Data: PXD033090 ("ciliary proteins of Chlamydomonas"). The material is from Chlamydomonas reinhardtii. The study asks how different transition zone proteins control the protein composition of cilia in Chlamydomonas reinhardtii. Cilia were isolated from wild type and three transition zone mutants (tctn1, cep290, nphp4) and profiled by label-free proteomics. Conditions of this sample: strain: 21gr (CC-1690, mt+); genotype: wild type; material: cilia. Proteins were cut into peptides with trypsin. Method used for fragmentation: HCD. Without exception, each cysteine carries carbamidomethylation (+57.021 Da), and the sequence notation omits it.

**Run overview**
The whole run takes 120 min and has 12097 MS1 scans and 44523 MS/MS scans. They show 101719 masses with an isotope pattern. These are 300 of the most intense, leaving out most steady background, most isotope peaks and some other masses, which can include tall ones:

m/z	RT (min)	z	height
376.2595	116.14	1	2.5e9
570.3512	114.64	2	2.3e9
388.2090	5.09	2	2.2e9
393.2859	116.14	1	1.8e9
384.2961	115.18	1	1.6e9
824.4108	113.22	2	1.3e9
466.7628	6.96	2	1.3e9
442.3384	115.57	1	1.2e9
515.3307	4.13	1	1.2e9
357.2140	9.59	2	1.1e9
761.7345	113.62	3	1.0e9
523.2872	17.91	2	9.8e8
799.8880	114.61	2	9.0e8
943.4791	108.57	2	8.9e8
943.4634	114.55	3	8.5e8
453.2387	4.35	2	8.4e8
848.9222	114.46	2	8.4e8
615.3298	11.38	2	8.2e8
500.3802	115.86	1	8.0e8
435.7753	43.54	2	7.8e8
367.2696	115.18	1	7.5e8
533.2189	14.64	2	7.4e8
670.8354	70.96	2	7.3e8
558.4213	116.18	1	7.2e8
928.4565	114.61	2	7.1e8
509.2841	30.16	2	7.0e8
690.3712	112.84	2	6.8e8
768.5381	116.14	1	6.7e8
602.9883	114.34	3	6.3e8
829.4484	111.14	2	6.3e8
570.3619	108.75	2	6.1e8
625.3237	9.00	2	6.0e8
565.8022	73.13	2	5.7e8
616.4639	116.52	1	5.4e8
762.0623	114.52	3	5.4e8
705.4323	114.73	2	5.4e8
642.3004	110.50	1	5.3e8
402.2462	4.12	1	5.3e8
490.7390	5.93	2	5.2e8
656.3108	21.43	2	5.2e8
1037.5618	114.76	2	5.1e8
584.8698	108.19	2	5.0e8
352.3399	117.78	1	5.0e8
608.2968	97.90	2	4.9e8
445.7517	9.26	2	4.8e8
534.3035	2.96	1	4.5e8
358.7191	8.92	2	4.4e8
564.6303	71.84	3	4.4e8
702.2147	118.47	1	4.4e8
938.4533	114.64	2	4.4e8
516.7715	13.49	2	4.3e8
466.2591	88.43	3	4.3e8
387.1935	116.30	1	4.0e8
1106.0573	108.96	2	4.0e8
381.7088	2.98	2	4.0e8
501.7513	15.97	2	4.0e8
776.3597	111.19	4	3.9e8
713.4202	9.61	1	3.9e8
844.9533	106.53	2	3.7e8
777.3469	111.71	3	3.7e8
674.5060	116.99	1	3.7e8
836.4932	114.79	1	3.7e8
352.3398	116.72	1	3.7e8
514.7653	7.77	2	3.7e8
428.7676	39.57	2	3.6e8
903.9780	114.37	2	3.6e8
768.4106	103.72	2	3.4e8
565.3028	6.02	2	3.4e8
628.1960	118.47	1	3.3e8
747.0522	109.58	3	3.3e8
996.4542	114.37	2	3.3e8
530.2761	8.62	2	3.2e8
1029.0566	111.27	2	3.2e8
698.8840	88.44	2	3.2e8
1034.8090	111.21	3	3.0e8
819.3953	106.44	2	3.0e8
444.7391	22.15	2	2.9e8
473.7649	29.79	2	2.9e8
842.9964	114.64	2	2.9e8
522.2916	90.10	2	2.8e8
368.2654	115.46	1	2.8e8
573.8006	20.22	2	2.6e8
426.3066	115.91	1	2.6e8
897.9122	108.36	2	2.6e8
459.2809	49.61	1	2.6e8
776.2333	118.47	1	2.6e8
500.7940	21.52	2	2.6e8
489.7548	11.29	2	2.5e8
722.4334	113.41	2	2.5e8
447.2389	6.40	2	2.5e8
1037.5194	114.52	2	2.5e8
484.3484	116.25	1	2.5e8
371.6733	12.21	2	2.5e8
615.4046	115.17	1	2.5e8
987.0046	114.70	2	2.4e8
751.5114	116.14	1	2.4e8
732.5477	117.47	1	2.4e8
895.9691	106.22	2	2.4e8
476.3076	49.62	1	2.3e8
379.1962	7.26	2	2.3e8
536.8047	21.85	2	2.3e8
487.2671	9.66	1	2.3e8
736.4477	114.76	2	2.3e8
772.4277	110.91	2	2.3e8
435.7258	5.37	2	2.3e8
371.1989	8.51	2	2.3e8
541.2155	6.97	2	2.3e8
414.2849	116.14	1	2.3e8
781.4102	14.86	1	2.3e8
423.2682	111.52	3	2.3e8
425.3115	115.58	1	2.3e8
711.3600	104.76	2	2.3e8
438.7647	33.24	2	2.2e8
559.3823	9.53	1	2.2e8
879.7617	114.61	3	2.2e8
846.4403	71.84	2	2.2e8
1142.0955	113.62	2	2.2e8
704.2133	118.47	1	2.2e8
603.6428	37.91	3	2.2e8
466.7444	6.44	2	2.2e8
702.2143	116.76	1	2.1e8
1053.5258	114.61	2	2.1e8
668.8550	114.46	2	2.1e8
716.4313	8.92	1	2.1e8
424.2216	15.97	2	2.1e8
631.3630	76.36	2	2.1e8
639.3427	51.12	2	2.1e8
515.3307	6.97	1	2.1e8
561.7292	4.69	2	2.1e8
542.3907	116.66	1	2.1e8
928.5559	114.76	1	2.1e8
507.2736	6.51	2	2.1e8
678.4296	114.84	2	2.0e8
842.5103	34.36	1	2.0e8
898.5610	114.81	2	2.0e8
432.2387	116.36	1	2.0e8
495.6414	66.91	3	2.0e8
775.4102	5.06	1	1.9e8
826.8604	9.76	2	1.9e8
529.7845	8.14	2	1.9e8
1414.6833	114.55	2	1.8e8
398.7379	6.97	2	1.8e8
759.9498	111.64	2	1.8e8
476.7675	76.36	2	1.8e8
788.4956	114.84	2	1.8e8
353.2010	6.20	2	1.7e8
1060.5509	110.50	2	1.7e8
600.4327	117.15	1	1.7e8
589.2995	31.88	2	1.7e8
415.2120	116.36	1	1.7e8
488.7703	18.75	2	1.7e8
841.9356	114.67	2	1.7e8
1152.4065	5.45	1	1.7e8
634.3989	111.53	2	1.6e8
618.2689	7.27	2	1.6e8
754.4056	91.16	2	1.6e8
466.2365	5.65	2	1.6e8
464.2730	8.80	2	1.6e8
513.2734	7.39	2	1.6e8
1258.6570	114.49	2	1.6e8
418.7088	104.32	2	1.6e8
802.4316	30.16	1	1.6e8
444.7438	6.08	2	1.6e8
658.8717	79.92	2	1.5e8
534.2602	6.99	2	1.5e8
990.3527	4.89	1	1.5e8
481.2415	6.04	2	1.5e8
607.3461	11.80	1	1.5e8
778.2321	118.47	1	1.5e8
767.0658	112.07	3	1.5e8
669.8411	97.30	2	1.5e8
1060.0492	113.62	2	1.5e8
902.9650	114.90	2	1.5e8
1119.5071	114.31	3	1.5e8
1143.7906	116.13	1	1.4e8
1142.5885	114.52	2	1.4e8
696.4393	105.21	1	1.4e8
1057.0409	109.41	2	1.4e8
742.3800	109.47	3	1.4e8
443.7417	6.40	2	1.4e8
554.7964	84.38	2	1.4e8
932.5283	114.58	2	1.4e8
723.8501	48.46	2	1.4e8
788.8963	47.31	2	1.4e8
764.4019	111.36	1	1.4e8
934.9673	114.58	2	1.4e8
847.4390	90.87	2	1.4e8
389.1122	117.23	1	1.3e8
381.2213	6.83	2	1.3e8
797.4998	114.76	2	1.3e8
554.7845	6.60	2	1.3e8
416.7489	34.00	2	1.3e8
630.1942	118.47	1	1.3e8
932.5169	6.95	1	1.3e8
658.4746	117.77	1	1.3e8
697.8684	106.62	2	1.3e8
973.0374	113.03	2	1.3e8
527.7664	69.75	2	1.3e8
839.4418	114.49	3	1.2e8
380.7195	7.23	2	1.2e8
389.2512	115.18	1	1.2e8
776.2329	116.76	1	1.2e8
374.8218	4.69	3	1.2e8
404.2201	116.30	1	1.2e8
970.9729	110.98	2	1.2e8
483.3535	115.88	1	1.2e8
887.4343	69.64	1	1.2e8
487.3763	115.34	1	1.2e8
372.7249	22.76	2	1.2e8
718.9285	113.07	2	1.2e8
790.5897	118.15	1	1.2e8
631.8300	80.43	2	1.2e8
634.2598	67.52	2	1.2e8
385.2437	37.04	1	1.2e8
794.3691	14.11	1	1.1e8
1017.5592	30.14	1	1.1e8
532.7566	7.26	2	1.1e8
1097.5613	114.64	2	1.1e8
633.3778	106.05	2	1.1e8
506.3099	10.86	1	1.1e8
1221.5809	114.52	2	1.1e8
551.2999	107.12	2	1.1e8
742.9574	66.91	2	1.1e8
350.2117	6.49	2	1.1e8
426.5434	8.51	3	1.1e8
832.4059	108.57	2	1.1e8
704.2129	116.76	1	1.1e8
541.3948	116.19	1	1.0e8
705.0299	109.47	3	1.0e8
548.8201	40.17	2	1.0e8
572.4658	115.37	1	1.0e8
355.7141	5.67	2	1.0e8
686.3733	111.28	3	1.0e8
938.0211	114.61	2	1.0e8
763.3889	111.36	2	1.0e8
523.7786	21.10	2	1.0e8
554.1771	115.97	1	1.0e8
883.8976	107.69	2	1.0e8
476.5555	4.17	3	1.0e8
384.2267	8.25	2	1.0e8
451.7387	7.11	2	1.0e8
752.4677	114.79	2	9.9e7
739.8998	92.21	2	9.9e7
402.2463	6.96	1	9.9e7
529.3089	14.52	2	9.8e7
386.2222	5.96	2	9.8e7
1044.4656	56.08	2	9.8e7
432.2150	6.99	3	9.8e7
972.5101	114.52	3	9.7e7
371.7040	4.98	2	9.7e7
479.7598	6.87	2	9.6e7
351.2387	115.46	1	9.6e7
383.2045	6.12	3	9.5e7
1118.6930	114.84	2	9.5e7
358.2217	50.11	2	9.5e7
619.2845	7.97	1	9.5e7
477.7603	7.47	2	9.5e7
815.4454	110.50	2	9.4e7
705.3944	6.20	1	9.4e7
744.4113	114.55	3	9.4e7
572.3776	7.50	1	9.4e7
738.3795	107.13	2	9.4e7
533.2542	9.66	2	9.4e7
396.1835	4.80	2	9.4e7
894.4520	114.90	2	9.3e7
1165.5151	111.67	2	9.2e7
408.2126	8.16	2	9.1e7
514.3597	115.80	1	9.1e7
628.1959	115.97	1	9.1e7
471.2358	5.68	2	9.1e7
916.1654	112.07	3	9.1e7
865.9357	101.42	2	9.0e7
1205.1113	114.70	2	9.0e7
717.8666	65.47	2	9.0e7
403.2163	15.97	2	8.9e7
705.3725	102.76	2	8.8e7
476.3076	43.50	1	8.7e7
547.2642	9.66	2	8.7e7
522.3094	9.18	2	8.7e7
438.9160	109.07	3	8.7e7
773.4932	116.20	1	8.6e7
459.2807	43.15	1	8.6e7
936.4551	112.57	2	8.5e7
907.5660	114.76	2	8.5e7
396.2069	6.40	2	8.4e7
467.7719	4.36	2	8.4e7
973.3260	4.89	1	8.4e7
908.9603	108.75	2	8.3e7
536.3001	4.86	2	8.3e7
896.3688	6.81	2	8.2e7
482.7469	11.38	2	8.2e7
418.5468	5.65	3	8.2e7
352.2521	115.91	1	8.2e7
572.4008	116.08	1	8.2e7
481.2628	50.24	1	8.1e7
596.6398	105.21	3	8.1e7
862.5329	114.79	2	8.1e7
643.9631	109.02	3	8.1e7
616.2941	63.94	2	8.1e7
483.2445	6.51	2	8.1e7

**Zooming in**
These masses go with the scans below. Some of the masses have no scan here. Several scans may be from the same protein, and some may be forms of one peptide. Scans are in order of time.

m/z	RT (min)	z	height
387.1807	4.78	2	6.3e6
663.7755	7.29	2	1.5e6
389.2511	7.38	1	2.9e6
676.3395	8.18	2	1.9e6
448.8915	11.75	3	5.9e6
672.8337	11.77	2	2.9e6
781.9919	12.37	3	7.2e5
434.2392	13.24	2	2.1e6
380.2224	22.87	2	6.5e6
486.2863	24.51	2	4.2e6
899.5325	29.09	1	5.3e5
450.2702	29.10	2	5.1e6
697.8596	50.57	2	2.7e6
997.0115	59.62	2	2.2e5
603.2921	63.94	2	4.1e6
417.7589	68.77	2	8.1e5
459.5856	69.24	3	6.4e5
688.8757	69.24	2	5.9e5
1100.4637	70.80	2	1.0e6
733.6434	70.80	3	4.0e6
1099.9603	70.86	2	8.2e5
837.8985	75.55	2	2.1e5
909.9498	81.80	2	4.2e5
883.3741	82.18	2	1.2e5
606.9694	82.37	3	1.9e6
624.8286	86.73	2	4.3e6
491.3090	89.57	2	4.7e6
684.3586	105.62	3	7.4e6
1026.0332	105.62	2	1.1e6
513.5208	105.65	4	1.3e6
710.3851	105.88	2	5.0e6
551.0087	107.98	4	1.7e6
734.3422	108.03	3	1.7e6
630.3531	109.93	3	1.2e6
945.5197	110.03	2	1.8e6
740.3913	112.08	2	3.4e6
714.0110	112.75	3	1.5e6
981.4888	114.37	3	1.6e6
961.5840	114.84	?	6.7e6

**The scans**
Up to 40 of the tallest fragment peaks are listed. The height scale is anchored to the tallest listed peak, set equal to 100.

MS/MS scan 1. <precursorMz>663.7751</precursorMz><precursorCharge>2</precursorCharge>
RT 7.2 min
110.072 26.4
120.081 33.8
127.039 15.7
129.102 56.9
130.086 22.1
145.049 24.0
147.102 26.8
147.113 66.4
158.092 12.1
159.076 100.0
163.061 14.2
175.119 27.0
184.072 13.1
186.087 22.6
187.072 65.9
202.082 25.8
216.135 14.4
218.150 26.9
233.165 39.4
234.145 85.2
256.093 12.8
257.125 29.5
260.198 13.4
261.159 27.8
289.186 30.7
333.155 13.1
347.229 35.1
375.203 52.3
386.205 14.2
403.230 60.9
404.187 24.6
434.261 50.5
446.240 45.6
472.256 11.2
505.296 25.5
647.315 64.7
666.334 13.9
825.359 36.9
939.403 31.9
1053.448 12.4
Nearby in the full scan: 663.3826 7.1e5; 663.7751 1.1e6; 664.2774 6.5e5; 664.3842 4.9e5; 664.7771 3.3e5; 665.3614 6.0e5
Marked peaks: 129.102 is y1-H2O; 130.086 is y1-NH3; 147.113 is y1; 159.076 is a2; 184.072 is int SN-H2O; 187.072 is b2; 202.082 is int SN; 216.135 is y2-H2O; 234.145 is y2; 256.093 is b3-H2O; 347.229 is y3; 434.261 is y4; 505.296 is y5; 647.315 is y6-H2O; 825.359 is y7; 939.403 is y8; 1053.448 is y9
Sequence: DASNNCCASLSK
Estimated confidence: firm, 99%
From: Pherophorin domain-containing protein (CHLRE_02g094450v5, A0A2K3E1H8)

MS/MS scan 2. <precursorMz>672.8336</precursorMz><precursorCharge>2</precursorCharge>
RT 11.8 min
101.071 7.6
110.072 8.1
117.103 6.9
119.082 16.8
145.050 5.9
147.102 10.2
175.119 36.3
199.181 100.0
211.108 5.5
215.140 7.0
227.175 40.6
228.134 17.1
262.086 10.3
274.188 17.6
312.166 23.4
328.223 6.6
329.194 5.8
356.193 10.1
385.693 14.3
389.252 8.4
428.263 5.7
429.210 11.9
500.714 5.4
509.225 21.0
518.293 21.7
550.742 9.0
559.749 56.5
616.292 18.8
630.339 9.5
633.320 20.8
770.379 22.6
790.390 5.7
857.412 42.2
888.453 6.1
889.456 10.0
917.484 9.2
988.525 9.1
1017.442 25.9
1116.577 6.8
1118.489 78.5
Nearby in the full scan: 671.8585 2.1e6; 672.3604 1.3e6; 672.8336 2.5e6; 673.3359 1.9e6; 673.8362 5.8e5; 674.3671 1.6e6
Marked peaks: 110.072 is imm(H); 175.119 is y1; 199.181 is a2; 215.140 is int IT; 227.175 is b2; 262.086 is int TC; 328.223 is b3; 385.693 is y6^2+; 389.252 is y3; 429.210 is y7^2+; 500.714 is y8-NH3^2+; 509.225 is y8^2+; 518.293 is y4; 550.742 is y9-H2O^2+; 559.749 is y9^2+; 616.292 is y10^2+; 633.320 is y5; 770.379 is y6; 857.412 is y7; 1017.442 is y8; 1118.489 is y9
Sequence: IITCSHDETIR
Estimated confidence: firm, 99%
From: Uncharacterized protein (CHLRE_12g552900v5, A0A2K3D611)

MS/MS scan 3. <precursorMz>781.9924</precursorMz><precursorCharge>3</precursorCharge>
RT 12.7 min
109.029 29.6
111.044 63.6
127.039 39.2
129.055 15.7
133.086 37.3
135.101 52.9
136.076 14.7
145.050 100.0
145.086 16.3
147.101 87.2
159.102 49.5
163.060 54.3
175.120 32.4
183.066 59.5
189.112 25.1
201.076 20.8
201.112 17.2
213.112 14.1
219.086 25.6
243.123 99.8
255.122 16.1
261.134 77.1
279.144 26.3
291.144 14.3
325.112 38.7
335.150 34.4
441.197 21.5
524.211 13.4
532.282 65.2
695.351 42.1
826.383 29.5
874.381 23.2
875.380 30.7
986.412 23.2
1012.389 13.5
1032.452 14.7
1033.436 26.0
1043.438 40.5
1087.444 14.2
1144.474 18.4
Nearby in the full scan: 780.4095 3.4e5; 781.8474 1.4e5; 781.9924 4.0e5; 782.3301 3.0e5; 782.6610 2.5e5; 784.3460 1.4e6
Marked peaks: 136.076 is imm(Y); 175.120 is y1; 524.211 is b5; 532.282 is y5; 695.351 is y6; 826.383 is y7; 986.412 is y8; 1012.389 is b10; 1043.438 is y9; 1144.474 is y10
Sequence: AEAHDQGSTDSTTGCMYGTAQR
Estimated confidence: good, 90%
From: Pherophorin domain-containing protein (CHLRE_02g094450v5, A0A2K3E1H8)

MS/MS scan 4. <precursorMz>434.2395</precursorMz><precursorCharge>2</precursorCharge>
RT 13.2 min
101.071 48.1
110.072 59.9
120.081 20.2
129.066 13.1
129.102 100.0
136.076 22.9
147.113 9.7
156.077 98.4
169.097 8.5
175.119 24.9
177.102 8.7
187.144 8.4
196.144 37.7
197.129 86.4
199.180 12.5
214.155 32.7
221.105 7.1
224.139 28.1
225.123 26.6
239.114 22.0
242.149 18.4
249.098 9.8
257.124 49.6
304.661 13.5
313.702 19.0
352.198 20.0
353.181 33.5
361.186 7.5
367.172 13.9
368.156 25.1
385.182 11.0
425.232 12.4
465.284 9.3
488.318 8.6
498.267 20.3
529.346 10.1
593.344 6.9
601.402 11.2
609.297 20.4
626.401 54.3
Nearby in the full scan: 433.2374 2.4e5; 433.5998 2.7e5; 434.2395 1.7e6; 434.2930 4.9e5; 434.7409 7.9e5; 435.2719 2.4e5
Marked peaks: 101.071 is a1; 110.072 is imm(H); 156.077 is y1; 214.155 is a2; 224.139 is b2-H2O; 225.123 is b2-NH3; 239.114 is y2-H2O; 242.149 is b2; 257.124 is y2; 304.661 is y5-H2O^2+; 352.198 is b3-H2O; 353.181 is b3-NH3; 367.172 is y3-H2O; 368.156 is y3-NH3; 385.182 is y3; 425.232 is precursor-H2O^2+; 465.284 is b4-H2O; 498.267 is y4; 593.344 is b5-H2O; 609.297 is y5-NH3
Sequence: QLQLQTH
Estimated confidence: firm, 99%
From: Uncharacterized protein (CHLRE_07g325751v5, A0A2K3DJH0)

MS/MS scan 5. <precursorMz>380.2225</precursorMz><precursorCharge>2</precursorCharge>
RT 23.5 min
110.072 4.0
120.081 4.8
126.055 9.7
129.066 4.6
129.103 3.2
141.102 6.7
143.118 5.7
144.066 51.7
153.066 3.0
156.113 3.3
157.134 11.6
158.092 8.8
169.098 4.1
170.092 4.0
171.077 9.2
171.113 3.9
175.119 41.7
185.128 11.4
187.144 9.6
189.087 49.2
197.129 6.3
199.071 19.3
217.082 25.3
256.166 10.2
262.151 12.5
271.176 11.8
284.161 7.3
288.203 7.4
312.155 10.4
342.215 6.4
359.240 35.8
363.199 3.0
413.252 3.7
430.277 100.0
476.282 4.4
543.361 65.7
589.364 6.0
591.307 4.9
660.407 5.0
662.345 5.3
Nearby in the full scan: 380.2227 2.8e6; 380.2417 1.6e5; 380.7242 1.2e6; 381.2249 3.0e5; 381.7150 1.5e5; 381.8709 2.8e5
Marked peaks: 157.134 is int LA-CO; 158.092 is y1-NH3; 175.119 is y1; 185.128 is int LA; 189.087 is a2; 199.071 is b2-H2O; 217.082 is b2; 256.166 is int LAA; 271.176 is y2-NH3; 288.203 is y2; 312.155 is b3-H2O; 342.215 is y3-NH3; 359.240 is y3; 413.252 is y4-NH3; 430.277 is y4; 543.361 is y5
Sequence: DTLAAIR
Estimated confidence: good, 85%

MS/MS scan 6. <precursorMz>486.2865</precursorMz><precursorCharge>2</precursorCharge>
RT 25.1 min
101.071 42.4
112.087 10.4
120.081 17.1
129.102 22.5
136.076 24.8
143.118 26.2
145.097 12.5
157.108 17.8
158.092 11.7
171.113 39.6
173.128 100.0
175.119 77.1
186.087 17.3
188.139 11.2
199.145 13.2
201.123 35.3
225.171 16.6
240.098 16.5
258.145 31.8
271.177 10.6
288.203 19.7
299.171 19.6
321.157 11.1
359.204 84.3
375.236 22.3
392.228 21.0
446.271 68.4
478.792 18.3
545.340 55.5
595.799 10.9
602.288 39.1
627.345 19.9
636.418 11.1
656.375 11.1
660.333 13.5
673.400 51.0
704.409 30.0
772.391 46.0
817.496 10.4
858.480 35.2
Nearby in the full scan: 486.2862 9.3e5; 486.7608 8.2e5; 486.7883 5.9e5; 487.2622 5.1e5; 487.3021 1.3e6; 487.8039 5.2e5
Marked peaks: 101.071 is imm(Q); 112.087 is imm(R-NH3); 143.118 is a2; 157.108 is y1-H2O; 158.092 is y1-NH3; 171.113 is b2; 173.128 is int SL-CO; 175.119 is y1; 186.087 is int GQ; 201.123 is int SL; 258.145 is int VAS; 271.177 is a3; 288.203 is y2; 299.171 is b3; 375.236 is y3; 392.228 is y7-H2O^2+; 446.271 is y4; 545.340 is y5; 656.375 is y6-NH3; 673.400 is y6; 858.480 is y8
Sequence: LGQQVASLR
Estimated confidence: firm, 99%
From: Uncharacterized protein (CHLRE_07g325751v5, A0A2K3DJH0)

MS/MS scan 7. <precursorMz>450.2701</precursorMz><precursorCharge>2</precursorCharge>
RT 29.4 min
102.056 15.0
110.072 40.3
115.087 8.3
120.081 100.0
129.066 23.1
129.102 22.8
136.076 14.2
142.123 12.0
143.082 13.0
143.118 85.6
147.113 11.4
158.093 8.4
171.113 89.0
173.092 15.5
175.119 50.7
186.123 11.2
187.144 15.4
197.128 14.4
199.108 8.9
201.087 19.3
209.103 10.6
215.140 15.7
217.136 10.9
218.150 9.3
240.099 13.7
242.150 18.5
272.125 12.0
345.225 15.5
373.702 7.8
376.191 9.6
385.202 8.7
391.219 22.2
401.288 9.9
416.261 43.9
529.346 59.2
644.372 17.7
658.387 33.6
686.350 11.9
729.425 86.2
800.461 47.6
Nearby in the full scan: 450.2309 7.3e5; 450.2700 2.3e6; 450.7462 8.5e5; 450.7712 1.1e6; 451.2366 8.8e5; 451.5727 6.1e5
Marked peaks: 102.056 is imm(E); 115.087 is int AA-CO; 143.082 is int AA; 143.118 is a2; 158.093 is y1-NH3; 171.113 is b2; 173.092 is int AE-CO; 175.119 is y1; 201.087 is int AE; 242.150 is b3; 272.125 is int AAE; 345.225 is y3; 416.261 is y4; 529.346 is y5; 658.387 is y6; 729.425 is y7; 800.461 is y8
Sequence: VAAELAAVR
Estimated confidence: firm, 99%
From: Uncharacterized protein (CHLRE_07g325751v5, A0A2K3DJH0)

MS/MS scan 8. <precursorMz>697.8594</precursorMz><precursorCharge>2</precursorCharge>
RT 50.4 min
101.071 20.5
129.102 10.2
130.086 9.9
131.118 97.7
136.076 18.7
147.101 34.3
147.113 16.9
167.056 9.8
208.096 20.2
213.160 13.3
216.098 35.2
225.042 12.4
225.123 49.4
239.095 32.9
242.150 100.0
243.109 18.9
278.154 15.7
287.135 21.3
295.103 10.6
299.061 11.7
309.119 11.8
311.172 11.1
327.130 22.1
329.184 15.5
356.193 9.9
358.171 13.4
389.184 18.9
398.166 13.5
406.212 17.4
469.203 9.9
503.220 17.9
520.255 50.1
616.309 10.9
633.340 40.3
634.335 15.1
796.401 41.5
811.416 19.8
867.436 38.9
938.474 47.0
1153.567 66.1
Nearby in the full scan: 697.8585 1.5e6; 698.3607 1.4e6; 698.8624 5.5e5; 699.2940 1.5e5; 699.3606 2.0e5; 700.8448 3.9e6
Marked peaks: 101.071 is imm(Q); 129.102 is y1-H2O; 130.086 is y1-NH3; 136.076 is imm(Y); 147.113 is y1; 216.098 is int QS; 225.123 is b2-NH3; 242.150 is b2; 243.109 is int NQ; 278.154 is y2; 287.135 is int SQA; 311.172 is b3-H2O; 329.184 is b3; 356.193 is int LNQ; 358.171 is int SQAA; 389.184 is y3-NH3; 406.212 is y3; 520.255 is y4; 616.309 is y5-NH3; 633.340 is y5; 796.401 is y6; 867.436 is y7; 938.474 is y8; 1153.567 is y10
Sequence: IQSQAAYLNQMK
Estimated confidence: firm, 99%
From: Uncharacterized protein (CHLRE_07g325751v5, A0A2K3DJH0)

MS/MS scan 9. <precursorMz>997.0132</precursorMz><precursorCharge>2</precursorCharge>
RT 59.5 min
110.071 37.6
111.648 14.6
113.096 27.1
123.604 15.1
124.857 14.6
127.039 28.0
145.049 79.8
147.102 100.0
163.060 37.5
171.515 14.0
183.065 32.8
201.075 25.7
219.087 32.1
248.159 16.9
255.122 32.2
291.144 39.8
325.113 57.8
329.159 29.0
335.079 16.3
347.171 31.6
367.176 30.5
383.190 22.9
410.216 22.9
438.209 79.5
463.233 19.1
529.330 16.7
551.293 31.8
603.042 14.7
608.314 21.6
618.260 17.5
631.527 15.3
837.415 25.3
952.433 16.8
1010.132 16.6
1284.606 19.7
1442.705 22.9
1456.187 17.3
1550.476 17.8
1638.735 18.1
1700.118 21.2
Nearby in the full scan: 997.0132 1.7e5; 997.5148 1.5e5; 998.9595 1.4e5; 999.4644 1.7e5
Marked peaks: 110.071 is imm(H); 248.159 is y2; 367.176 is b4; 438.209 is b5; 529.330 is y5; 551.293 is b6; 608.314 is b7; 837.415 is b10; 952.433 is b11; 1442.705 is y18
Sequence: SAAHALGTGAN[Deamidated]GGGGGGLGPIATK
Estimated confidence: good, 85%
From: Uncharacterized protein (CHLRE_07g325751v5, A0A2K3DJH0)

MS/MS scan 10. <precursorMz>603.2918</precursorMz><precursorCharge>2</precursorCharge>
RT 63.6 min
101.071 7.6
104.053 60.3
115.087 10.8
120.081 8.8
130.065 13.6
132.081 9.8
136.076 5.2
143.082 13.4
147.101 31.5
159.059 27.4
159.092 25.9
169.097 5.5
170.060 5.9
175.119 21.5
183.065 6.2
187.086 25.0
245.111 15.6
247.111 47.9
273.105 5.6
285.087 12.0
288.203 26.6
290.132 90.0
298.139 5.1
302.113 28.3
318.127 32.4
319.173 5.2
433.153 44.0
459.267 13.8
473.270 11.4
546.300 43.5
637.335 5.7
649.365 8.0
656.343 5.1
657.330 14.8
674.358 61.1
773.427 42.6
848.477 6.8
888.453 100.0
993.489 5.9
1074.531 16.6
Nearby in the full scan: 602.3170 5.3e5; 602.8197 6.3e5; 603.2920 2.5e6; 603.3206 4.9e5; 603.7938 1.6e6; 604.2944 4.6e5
Marked peaks: 101.071 is imm(Q); 104.053 is imm(M); 159.092 is imm(W); 175.119 is y1; 288.203 is y2; 290.132 is a2; 302.113 is int WD; 318.127 is b2; 433.153 is b3; 459.267 is y4; 546.300 is y5; 656.343 is y6-H2O; 657.330 is y6-NH3; 674.358 is y6; 773.427 is y7; 888.453 is y8; 1074.531 is y9
Sequence: MWDVQSGNLR
Estimated confidence: firm, 99%
From: Uncharacterized protein (CHLRE_12g552900v5, A0A2K3D611)

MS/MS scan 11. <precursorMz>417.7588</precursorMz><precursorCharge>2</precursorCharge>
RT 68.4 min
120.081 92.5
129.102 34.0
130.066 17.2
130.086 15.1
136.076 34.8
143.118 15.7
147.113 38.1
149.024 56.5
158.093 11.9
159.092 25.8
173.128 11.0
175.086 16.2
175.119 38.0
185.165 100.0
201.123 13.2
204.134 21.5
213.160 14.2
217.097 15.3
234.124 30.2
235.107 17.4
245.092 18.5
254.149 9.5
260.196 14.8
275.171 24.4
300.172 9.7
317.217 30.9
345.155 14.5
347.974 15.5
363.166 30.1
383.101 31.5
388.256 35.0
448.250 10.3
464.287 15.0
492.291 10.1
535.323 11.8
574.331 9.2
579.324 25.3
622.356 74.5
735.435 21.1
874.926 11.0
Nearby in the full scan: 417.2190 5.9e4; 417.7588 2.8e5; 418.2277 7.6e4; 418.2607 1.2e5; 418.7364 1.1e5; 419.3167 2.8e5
Marked peaks: 120.081 is imm(F); 129.102 is y1-H2O; 130.086 is y1-NH3; 147.113 is y1; 173.128 is int LS-CO; 185.165 is a2; 201.123 is int LS; 213.160 is b2; 260.196 is y2; 317.217 is y3; 363.166 is int SAFG; 464.287 is y4; 535.323 is y5; 622.356 is y6; 735.435 is y7
Sequence: VLSAFGIK
Estimated confidence: firm, 99%
From: Pherophorin domain-containing protein (CHLRE_02g094450v5, A0A2K3E1H8)

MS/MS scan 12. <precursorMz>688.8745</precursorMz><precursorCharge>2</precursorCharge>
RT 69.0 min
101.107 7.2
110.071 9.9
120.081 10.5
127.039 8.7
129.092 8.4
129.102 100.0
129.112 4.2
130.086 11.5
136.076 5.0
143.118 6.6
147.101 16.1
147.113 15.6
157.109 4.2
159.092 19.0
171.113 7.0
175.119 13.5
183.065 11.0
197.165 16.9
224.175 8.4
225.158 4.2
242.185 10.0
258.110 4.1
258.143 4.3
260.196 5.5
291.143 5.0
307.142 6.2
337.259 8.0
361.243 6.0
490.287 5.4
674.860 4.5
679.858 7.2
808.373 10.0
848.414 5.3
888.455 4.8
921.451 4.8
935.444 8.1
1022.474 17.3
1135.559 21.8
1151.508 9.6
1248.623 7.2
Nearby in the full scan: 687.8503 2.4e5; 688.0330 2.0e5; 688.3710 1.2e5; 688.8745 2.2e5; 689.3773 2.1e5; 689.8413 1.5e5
Marked peaks: 101.107 is a1; 129.102 is y1-H2O; 130.086 is y1-NH3; 147.113 is y1; 159.092 is imm(W); 224.175 is b2-H2O; 225.158 is b2-NH3; 242.185 is b2; 260.196 is y2; 337.259 is b3-H2O; 361.243 is y3; 490.287 is y4; 848.414 is y7; 935.444 is y8; 1022.474 is y9; 1135.559 is y10
Sequence: KLLSSGWDETIK
Estimated confidence: firm, 99%
From: Uncharacterized protein (CHLRE_12g552900v5, A0A2K3D611)

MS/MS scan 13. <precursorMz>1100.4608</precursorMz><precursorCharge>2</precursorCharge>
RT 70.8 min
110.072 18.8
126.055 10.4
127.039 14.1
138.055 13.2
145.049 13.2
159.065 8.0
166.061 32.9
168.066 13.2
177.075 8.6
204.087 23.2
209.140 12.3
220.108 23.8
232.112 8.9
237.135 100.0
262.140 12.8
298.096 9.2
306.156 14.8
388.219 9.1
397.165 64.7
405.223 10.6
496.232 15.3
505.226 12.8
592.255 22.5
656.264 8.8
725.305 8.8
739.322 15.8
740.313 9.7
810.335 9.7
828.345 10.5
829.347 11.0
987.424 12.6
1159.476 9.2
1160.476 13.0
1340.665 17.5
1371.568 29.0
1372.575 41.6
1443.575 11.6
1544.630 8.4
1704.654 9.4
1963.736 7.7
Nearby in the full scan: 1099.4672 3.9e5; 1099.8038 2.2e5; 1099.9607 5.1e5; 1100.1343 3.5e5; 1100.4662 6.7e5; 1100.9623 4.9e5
Marked peaks: 110.072 is imm(H); 209.140 is a2; 237.135 is b2; 262.140 is y2; 298.096 is int HC; 397.165 is b3; 496.232 is b4; 505.226 is y5; 592.255 is y6; 656.264 is b5; 739.322 is y7; 810.335 is b7-H2O; 828.345 is b7; 829.347 is b7 isotope; 1159.476 is y11; 1160.476 is y11 isotope; 1371.568 is y13; 1372.575 is y13 isotope
Sequence: VHCVCTAPDGDTFFSGGEDK via the M+1 peak
Estimated confidence: firm, 99%
From: Uncharacterized protein (CHLRE_12g552900v5, A0A2K3D611)

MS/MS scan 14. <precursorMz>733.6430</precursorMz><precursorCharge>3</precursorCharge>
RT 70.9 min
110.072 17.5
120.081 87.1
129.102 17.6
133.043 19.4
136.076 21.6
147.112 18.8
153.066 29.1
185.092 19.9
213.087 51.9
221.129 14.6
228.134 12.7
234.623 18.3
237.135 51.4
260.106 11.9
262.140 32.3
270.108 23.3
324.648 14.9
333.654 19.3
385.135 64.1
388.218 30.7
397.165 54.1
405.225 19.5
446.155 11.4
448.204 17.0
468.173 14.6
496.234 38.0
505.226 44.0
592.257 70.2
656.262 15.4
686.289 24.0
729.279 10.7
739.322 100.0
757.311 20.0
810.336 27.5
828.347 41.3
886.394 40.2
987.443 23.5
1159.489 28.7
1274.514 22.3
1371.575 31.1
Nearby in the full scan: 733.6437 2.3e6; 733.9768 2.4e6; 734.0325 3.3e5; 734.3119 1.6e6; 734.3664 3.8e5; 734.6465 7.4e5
Marked peaks: 110.072 is imm(H); 120.081 is imm(F); 129.102 is y1-H2O; 133.043 is imm(C(cam)); 147.112 is y1; 185.092 is int PD-CO; 213.087 is int PD; 237.135 is b2; 260.106 is int CV; 262.140 is y2; 270.108 is int PDG; 385.135 is int PDGD; 397.165 is b3; 448.204 is y4; 496.234 is b4; 505.226 is y5; 592.257 is y6; 656.262 is b5; 686.289 is y13^2+; 739.322 is y7; 757.311 is b6; 810.336 is b7-H2O; 828.347 is b7; 886.394 is y8; 987.443 is y9; 1159.489 is y11; 1274.514 is y12; 1371.575 is y13
Sequence: VHCVCTAPDGDTFFSGGEDK
Estimated confidence: firm, 99%
From: Uncharacterized protein (CHLRE_12g552900v5, A0A2K3D611)

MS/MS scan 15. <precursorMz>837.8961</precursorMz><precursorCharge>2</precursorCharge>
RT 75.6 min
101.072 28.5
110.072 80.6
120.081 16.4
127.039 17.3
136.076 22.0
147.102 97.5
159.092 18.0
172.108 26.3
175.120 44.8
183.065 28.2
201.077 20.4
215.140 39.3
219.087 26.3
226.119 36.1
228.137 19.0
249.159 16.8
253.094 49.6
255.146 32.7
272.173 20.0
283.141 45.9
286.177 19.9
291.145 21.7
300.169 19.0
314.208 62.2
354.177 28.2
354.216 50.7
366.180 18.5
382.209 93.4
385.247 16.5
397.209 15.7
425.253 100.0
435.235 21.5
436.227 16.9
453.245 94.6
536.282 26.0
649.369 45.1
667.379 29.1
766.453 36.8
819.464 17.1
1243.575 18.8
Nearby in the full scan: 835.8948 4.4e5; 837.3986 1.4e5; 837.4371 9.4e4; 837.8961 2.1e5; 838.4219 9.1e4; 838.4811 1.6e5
Marked peaks: nothing assigned
Sequence: unidentified

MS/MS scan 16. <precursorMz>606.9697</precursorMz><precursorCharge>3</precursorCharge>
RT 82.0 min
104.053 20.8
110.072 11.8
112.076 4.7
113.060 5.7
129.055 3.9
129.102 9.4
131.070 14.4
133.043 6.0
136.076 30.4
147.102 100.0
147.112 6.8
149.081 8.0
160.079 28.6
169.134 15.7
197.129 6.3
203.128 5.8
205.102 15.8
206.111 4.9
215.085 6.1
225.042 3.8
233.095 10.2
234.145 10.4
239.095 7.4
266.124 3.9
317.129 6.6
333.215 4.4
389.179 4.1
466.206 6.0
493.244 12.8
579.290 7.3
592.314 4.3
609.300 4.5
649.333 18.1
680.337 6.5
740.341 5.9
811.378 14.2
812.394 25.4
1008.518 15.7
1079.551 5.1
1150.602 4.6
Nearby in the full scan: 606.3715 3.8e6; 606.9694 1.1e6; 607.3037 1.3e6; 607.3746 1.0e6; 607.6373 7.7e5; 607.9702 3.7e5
Marked peaks: 104.053 is imm(M); 110.072 is imm(H); 129.102 is y1-H2O; 133.043 is imm(C(cam)); 136.076 is imm(Y); 147.112 is y1; 169.134 is int PV-CO; 197.129 is int PV; 205.102 is a2; 215.085 is b2-H2O; 233.095 is b2; 234.145 is y2; 266.124 is int GHA; 317.129 is int GVC; 333.215 is y3; 493.244 is y4; 592.314 is y5; 649.333 is y6; 740.341 is b7; 811.378 is b8; 812.394 is y7; 1008.518 is y9; 1079.551 is y10; 1150.602 is y11
Sequence: MTLEGHAAPVYGVCVSK
Estimated confidence: firm, 99%
From: Uncharacterized protein (CHLRE_12g552900v5, A0A2K3D611)

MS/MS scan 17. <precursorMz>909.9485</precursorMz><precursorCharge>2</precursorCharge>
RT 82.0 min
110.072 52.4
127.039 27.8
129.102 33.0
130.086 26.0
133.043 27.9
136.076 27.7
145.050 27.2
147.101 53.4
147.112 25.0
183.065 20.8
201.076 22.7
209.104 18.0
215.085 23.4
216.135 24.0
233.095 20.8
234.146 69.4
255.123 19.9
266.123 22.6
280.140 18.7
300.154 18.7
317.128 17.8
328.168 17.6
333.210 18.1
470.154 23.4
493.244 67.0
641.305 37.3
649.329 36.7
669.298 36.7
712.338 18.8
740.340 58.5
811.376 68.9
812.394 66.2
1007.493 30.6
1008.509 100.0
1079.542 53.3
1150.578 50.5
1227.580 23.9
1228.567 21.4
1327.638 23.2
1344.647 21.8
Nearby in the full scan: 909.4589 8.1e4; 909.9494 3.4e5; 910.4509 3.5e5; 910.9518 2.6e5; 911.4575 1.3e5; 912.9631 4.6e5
The same neutral mass as scan 16, at another charge and at about the same time. Recurring here: scan 16's y2, y3, y4, y6, y7, y9, y10 and y11.
Marked peaks: 110.072 is imm(H); 129.102 is y1-H2O; 130.086 is y1-NH3; 133.043 is imm(C(cam)); 136.076 is imm(Y); 147.112 is y1; 209.104 is int HA; 215.085 is b2-H2O; 216.135 is y2-H2O; 233.095 is b2; 234.146 is y2; 266.123 is int GHA; 280.140 is int HAA; 300.154 is int LEG; 317.128 is int GVC; 328.168 is b3-H2O; 333.210 is y3; 493.244 is y4; 641.305 is a6; 649.329 is y6; 669.298 is b6; 712.338 is a7; 740.340 is b7; 811.376 is b8; 812.394 is y7; 1007.493 is b10; 1008.509 is y9; 1079.542 is y10; 1150.578 is y11; 1227.580 is b12; 1327.638 is y13-NH3; 1344.647 is y13
Sequence: MTLEGHAAPVYGVCVSK
Estimated confidence: firm, 99%
From: Uncharacterized protein (CHLRE_12g552900v5, A0A2K3D611)

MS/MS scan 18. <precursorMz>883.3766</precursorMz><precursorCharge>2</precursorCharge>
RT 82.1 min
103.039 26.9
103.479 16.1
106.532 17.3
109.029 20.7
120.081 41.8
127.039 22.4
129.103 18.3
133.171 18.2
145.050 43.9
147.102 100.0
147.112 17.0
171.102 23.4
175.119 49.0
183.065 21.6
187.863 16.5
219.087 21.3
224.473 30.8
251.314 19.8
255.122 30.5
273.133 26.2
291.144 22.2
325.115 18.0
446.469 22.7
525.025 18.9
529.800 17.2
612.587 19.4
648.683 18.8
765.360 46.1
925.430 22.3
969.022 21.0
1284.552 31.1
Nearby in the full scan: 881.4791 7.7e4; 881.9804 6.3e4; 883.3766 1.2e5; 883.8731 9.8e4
Marked peaks: nothing assigned
Sequence: unassigned

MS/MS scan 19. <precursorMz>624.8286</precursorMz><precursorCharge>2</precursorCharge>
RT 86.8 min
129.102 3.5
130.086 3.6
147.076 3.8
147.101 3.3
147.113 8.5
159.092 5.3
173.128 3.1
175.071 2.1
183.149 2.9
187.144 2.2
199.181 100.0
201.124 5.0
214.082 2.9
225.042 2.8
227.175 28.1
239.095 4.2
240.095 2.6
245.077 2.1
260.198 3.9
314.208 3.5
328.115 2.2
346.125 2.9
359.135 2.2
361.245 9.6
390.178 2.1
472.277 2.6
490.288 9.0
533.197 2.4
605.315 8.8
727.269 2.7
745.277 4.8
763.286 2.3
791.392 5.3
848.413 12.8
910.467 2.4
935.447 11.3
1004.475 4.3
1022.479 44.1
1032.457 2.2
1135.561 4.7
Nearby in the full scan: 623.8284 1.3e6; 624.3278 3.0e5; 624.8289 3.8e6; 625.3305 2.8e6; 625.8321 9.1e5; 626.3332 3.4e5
Against scan 12, the neutral mass is about 128.09 Da lighter. Shared peaks include that scan's y1, y2, y3, y4, y7, y8, y9 and y10.
Marked peaks: 129.102 is y1-H2O; 130.086 is y1-NH3; 147.076 is int SS-CO; 147.113 is y1; 159.092 is imm(W); 173.128 is int LS-CO; 175.071 is int SS; 199.181 is a2; 201.124 is int LS; 227.175 is b2; 245.077 is int DE; 260.198 is y2; 314.208 is b3; 328.115 is int DET-H2O; 346.125 is int DET; 359.135 is int GWD; 361.245 is y3; 472.277 is y4-H2O; 490.288 is y4; 605.315 is y5; 791.392 is y6; 848.413 is y7; 935.447 is y8; 1004.475 is y9-H2O; 1022.479 is y9; 1135.561 is y10
Sequence: LLSSGWDETIK
Estimated confidence: firm, 99%
From: Uncharacterized protein (CHLRE_12g552900v5, A0A2K3D611)

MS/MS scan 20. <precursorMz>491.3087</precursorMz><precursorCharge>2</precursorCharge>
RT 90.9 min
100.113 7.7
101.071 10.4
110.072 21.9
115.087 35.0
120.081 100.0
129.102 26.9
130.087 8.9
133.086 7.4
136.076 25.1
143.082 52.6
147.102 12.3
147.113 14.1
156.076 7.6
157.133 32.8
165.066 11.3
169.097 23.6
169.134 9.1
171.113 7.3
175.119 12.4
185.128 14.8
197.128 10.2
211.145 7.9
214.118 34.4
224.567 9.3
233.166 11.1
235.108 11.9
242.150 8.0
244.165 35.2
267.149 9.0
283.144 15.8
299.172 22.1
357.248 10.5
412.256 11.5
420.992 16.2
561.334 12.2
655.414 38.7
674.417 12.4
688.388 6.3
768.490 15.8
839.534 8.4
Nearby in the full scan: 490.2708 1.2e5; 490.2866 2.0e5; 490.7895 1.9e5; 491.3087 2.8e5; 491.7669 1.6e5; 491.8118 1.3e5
Marked peaks: 101.071 is imm(Q); 115.087 is a2; 129.102 is y1-H2O; 130.087 is y1-NH3; 143.082 is b2; 147.113 is y1; 214.118 is b3; 242.150 is int ALG; 244.165 is y2; 299.172 is int GLQ; 357.248 is y3; 412.256 is int LGLQ; 655.414 is y6; 768.490 is y7; 839.534 is y8
Sequence: AAALGLQLPK
Estimated confidence: firm, 99%
From: Uncharacterized protein (CHLRE_12g552900v5, A0A2K3D611)

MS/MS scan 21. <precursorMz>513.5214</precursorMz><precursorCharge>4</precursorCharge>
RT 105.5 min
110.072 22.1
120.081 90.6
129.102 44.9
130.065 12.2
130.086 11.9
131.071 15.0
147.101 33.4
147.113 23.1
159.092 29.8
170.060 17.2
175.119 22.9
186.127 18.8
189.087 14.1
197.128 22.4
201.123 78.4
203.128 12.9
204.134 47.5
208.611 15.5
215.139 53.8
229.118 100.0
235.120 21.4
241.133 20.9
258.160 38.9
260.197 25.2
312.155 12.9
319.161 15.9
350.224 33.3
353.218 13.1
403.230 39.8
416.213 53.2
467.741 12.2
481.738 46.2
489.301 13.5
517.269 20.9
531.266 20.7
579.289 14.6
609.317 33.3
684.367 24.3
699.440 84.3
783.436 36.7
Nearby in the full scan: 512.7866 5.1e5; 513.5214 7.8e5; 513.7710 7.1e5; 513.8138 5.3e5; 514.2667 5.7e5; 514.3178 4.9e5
Marked peaks: 110.072 is imm(H); 120.081 is imm(F); 129.102 is y1-H2O; 130.086 is y1-NH3; 147.113 is y1; 189.087 is a2; 204.134 is y2; 208.611 is y4^2+; 312.155 is b3-H2O; 319.161 is y3; 416.213 is y4; 481.738 is b9^2+; 609.317 is b12^2+
Sequence: DTLIGHTSHVVGVAFTPDGK
Estimated confidence: good, 85%
From: Uncharacterized protein (CHLRE_12g552900v5, A0A2K3D611)

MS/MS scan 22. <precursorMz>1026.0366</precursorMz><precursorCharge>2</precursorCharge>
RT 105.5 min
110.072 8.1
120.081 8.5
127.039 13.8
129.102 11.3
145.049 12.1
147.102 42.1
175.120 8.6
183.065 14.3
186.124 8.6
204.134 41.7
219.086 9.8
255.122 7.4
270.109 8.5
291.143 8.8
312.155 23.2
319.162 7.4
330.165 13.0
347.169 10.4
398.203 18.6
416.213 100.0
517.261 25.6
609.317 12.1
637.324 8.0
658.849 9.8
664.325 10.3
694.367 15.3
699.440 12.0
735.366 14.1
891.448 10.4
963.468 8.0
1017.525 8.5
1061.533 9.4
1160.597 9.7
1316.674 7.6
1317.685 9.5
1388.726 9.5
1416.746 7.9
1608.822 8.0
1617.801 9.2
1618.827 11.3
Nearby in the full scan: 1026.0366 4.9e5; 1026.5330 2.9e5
The same neutral mass as scan 21, in a different charge state and at about the same time. Shared peaks include scan 21's b12^2+, y2, y3 and y4.
Marked peaks: 110.072 is imm(H); 120.081 is imm(F); 129.102 is y1-H2O; 186.124 is y2-H2O; 204.134 is y2; 270.109 is int PDG; 312.155 is b3-H2O; 319.162 is y3; 330.165 is b3; 398.203 is y4-H2O; 416.213 is y4; 517.261 is y5; 609.317 is b12^2+; 637.324 is b6; 658.849 is b13^2+; 664.325 is y6; 694.367 is b14^2+; 735.366 is y7; 891.448 is y9; 1017.525 is precursor-NH3^2+; 1061.533 is b10; 1160.597 is b11; 1316.674 is b13; 1317.685 is b13 isotope; 1608.822 is y16
Sequence: DTLIGHTSHVVGVAFTPDGK
Estimated confidence: firm, 99%
From: Uncharacterized protein (CHLRE_12g552900v5, A0A2K3D611)

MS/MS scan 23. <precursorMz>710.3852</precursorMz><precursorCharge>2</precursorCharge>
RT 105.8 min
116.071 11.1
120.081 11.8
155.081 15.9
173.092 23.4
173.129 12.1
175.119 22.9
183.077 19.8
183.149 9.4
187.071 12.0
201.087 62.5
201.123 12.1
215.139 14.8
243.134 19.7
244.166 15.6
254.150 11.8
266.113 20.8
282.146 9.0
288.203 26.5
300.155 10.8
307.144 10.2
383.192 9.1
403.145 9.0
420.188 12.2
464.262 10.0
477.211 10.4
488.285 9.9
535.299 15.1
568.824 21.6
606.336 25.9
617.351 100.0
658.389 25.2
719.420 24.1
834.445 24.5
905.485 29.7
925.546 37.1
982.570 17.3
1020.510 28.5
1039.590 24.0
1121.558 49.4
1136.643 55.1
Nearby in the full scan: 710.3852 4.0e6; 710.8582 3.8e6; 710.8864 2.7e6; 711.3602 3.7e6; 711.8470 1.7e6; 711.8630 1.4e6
Marked peaks: 155.081 is int GP; 173.092 is int AE-CO; 175.119 is y1; 183.077 is int AE-H2O; 187.071 is b2; 201.087 is int AE; 215.139 is int EL-CO; 243.134 is int EL; 266.113 is b3-H2O; 288.203 is y2; 420.188 is b5-H2O; 477.211 is b6-H2O; 488.285 is y4; 568.824 is y12^2+; 617.351 is y13^2+; 658.389 is y6; 925.546 is y9; 982.570 is y10; 1039.590 is y11; 1136.643 is y12
Sequence: EGPPGGPGLGIAELR
Estimated confidence: firm, 99%
From: Uncharacterized protein (CHLRE_07g325751v5, A0A2K3DJH0)

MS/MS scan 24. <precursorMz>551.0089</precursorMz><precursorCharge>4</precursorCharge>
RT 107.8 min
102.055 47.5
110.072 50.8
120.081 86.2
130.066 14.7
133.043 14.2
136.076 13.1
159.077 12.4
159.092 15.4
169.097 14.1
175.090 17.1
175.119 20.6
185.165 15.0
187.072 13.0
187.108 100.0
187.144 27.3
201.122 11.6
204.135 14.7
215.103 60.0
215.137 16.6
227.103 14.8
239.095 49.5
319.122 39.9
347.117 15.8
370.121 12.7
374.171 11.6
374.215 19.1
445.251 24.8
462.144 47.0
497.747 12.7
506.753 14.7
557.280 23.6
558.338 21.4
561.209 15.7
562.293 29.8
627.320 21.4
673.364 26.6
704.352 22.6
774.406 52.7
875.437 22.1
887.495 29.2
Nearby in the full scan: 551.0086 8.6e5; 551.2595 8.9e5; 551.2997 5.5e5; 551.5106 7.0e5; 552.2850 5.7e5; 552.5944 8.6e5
Marked peaks: 102.055 is imm(E); 110.072 is imm(H); 120.081 is imm(F); 133.043 is a1; 159.077 is int TG; 159.092 is imm(W); 187.072 is int GE; 187.108 is y2-NH3; 204.135 is y2; 215.103 is int DV; 319.122 is a2; 347.117 is b2; 462.144 is b3; 497.747 is y9-H2O^2+; 506.753 is y9^2+; 561.209 is b4; 627.320 is y6; 875.437 is y8
Sequence: CWDVETGEVLHTFTGHQGK
Estimated confidence: good, 90%
From: Uncharacterized protein (CHLRE_12g552900v5, A0A2K3D611)

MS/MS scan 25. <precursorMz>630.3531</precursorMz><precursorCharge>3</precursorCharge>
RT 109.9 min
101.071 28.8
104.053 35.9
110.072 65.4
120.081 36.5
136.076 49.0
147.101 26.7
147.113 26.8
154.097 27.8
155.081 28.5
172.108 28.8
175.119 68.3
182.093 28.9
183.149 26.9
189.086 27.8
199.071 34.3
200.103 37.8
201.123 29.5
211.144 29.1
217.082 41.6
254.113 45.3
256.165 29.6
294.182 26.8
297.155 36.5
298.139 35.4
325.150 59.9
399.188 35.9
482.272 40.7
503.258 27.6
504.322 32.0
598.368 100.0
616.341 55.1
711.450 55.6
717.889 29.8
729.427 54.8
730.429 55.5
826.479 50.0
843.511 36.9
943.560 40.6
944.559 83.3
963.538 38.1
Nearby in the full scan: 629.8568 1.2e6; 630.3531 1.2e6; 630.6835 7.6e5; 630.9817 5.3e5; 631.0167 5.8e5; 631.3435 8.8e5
Marked peaks: 101.071 is a1; 110.072 is imm(H); 172.108 is a2; 175.119 is y1; 182.093 is b2-H2O; 183.149 is int LP-CO; 200.103 is b2; 201.123 is int VT; 211.144 is int LP; 254.113 is b3-NH3; 256.165 is int AAL; 325.150 is b4-NH3; 482.272 is y9^2+; 598.368 is y6; 711.450 is y7; 717.889 is y14^2+; 826.479 is y8; 963.538 is y9
Sequence: QAAALAAVTEHDLPALAAR
Estimated confidence: good, 90%
From: Uncharacterized protein (CHLRE_07g325751v5, A0A2K3DJH0)

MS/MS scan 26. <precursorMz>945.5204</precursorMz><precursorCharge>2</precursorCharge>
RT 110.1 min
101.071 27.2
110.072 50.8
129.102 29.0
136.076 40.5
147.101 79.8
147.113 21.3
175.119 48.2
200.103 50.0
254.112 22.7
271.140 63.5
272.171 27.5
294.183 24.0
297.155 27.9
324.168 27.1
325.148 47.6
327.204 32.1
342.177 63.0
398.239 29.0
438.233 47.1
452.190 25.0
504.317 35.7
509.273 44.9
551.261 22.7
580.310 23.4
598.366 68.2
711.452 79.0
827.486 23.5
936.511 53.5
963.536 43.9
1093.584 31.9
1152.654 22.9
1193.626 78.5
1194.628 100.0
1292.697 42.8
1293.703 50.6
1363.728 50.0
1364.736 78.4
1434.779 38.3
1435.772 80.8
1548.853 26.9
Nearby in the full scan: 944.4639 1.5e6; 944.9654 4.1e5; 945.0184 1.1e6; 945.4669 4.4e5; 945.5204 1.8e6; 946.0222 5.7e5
Marked peaks: 101.071 is a1; 110.072 is imm(H); 175.119 is y1; 200.103 is b2; 254.112 is b3-NH3; 271.140 is b3; 324.168 is b4-H2O; 325.148 is b4-NH3; 327.204 is int AAAL; 342.177 is b4; 438.233 is b5-NH3; 509.273 is b6-NH3; 580.310 is b7-NH3; 598.366 is y6; 711.452 is y7; 936.511 is precursor-NH3^2+; 963.536 is y9; 1193.626 is y11; 1194.628 is y11 isotope; 1292.697 is y12; 1293.703 is y12 isotope; 1363.728 is y13; 1364.736 is y13 isotope; 1434.779 is y14; 1435.772 is y14 isotope
Sequence: QAAALAAVTEHDLPALAAR via the M+1 peak
Estimated confidence: firm, 99%
From: Uncharacterized protein (CHLRE_07g325751v5, A0A2K3DJH0)

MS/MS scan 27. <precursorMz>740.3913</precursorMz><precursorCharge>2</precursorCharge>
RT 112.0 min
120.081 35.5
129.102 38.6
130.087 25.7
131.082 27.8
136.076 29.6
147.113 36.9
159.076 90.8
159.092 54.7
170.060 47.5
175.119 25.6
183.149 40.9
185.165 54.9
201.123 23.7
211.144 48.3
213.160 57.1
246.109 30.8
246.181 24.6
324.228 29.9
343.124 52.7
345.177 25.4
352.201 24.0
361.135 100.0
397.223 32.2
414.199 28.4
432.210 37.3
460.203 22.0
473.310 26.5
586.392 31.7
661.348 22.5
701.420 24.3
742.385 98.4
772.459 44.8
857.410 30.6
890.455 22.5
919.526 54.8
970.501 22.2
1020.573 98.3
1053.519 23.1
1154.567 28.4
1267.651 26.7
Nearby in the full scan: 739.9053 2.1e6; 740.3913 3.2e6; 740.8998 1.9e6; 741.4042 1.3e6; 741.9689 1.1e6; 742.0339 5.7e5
Marked peaks: 120.081 is imm(F); 129.102 is y1-H2O; 130.087 is y1-NH3; 131.082 is a2; 147.113 is y1; 159.076 is b2; 185.165 is int LV-CO; 201.123 is int VT; 213.160 is int LV; 246.109 is b3; 246.181 is y2; 343.124 is b4-H2O; 361.135 is b4; 414.199 is int ADLN; 432.210 is a5; 460.203 is b5; 473.310 is y4; 586.392 is y5; 661.348 is y12^2+; 701.420 is y6; 772.459 is y7; 919.526 is y8; 1020.573 is y9
Sequence: TGSDVTFADLNLVK
Estimated confidence: firm, 99%
From: Uncharacterized protein (CHLRE_07g325751v5, A0A2K3DJH0)

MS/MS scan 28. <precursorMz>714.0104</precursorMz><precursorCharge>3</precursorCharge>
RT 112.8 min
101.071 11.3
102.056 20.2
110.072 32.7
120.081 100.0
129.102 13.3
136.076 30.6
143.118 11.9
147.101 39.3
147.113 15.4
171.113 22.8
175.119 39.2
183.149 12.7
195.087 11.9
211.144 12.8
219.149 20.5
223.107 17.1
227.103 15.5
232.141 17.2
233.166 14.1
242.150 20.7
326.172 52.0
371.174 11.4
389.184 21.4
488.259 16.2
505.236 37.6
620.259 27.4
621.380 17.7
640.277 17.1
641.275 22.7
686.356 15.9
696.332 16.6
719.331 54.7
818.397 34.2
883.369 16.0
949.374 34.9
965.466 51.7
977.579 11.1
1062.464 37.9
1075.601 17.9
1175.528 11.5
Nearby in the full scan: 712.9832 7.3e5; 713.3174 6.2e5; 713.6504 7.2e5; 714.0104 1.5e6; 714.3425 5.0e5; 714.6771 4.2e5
Marked peaks: 101.071 is imm(Q); 110.072 is imm(H); 120.081 is imm(F); 136.076 is imm(Y); 143.118 is int GL-CO; 171.113 is int GL; 175.119 is y1; 505.236 is y4; 620.259 is y5; 719.331 is y6; 818.397 is y7; 949.374 is b8; 965.466 is y8; 1062.464 is b9
Sequence: HYFNNTDGLIFVVDSQDR
Estimated confidence: good, 90%
From: Arf (CHLRE_12g487850v5, A8ILA3)

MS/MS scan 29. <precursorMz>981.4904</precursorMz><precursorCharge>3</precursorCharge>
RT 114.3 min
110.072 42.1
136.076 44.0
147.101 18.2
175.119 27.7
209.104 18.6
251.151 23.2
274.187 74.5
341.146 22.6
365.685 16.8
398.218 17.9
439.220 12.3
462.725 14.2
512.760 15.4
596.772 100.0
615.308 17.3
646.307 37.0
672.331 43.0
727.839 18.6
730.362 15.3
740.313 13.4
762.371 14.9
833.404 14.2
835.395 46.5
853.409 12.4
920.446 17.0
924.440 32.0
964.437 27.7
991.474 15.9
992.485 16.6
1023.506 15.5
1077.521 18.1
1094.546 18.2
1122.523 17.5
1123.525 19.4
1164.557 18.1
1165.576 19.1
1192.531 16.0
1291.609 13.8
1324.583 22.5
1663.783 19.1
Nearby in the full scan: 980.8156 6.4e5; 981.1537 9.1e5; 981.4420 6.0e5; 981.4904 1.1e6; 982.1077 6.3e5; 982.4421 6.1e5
Marked peaks: 110.072 is imm(H); 175.119 is y1; 341.146 is int PDQ; 462.725 is b9^2+; 740.313 is b7; 762.371 is y7; 833.404 is y8; 835.395 is b8-H2O; 853.409 is b8; 920.446 is y9; 924.440 is b9; 991.474 is y10; 992.485 is y10 isotope; 1023.506 is b10; 1094.546 is b11; 1122.523 is y11; 1123.525 is y11 isotope
Sequence: TAHSDEVLAVAIAPDQSIMASASADNSIR via the M+2 peak
Estimated confidence: good, 90%
From: Uncharacterized protein (CHLRE_12g552900v5, A0A2K3D611)

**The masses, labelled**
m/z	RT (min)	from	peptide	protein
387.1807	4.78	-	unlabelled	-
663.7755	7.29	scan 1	DASNNCCASLSK	Pherophorin domain-containing protein (A0A2K3E1H8)
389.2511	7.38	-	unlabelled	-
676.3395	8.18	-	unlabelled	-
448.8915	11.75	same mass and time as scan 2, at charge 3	IITCSHDETIR	Uncharacterized protein (A0A2K3D611)
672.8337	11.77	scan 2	IITCSHDETIR	Uncharacterized protein (A0A2K3D611)
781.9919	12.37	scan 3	AEAHDQGSTDSTTGCMYGTAQR	Pherophorin domain-containing protein (A0A2K3E1H8)
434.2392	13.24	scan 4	QLQLQTH	Uncharacterized protein (A0A2K3DJH0)
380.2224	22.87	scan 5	DTLAAIR	-
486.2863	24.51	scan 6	LGQQVASLR	Uncharacterized protein (A0A2K3DJH0)
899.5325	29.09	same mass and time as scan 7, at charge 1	VAAELAAVR	Uncharacterized protein (A0A2K3DJH0)
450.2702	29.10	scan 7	VAAELAAVR	Uncharacterized protein (A0A2K3DJH0)
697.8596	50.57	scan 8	IQSQAAYLNQMK	Uncharacterized protein (A0A2K3DJH0)
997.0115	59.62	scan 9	SAAHALGTGAN[Deamidated]GGGGGGLGPIATK	Uncharacterized protein (A0A2K3DJH0)
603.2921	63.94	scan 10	MWDVQSGNLR	Uncharacterized protein (A0A2K3D611)
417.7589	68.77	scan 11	VLSAFGIK	Pherophorin domain-containing protein (A0A2K3E1H8)
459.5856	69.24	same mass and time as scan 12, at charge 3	KLLSSGWDETIK	Uncharacterized protein (A0A2K3D611)
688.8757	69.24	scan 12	KLLSSGWDETIK	Uncharacterized protein (A0A2K3D611)
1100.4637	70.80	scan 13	VHCVCTAPDGDTFFSGGEDK via the M+1 peak	Uncharacterized protein (A0A2K3D611)
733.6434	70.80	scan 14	VHCVCTAPDGDTFFSGGEDK	Uncharacterized protein (A0A2K3D611)
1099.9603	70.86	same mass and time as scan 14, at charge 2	VHCVCTAPDGDTFFSGGEDK	Uncharacterized protein (A0A2K3D611)
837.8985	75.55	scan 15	unlabelled	-
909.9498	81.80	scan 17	MTLEGHAAPVYGVCVSK	Uncharacterized protein (A0A2K3D611)
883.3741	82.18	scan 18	unlabelled	-
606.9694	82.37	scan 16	MTLEGHAAPVYGVCVSK	Uncharacterized protein (A0A2K3D611)
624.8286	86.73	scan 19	LLSSGWDETIK	Uncharacterized protein (A0A2K3D611)
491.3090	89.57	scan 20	AAALGLQLPK	Uncharacterized protein (A0A2K3D611)
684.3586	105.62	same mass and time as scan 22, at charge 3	DTLIGHTSHVVGVAFTPDGK	Uncharacterized protein (A0A2K3D611)
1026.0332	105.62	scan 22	DTLIGHTSHVVGVAFTPDGK	Uncharacterized protein (A0A2K3D611)
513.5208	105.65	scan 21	DTLIGHTSHVVGVAFTPDGK	Uncharacterized protein (A0A2K3D611)
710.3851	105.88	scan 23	EGPPGGPGLGIAELR	Uncharacterized protein (A0A2K3DJH0)
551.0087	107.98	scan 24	CWDVETGEVLHTFTGHQGK	Uncharacterized protein (A0A2K3D611)
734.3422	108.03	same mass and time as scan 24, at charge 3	CWDVETGEVLHTFTGHQGK	Uncharacterized protein (A0A2K3D611)
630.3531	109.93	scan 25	QAAALAAVTEHDLPALAAR	Uncharacterized protein (A0A2K3DJH0)
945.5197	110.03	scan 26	QAAALAAVTEHDLPALAAR via the M+1 peak	Uncharacterized protein (A0A2K3DJH0)
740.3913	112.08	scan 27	TGSDVTFADLNLVK	Uncharacterized protein (A0A2K3DJH0)
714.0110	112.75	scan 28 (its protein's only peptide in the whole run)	HYFNNTDGLIFVVDSQDR	Arf (A8ILA3) (rests on one peptide)
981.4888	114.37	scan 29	TAHSDEVLAVAIAPDQSIMASASADNSIR via the M+2 peak	Uncharacterized protein (A0A2K3D611)
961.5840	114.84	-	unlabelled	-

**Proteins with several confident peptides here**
- Scans 1, 3 and 11: 3 peptides of Pherophorin domain-containing protein (CHLRE_02g094450v5, A0A2K3E1H8). These scans cover residues 109-120, 340-347 and 403-424 of its 819 residues.
- Scans 2, 10, 12, 13, 14, 16, 17, 19, 20, 21, 22, 24 and 29: 10 peptides of Uncharacterized protein (CHLRE_12g552900v5, A0A2K3D611). These scans cover residues 24-33, 82-91, 134-150, 155-165, 218-288 and 312-340 of its 347 residues.
- Scans 4, 6, 7, 8, 9, 23, 25, 26 and 27: 8 peptides of Uncharacterized protein (CHLRE_07g325751v5, A0A2K3DJH0). These scans cover residues 46-57, 362-370, 383-391, 433-446, 459-477, 551-557, 582-605 and 656-670 of its 754 residues.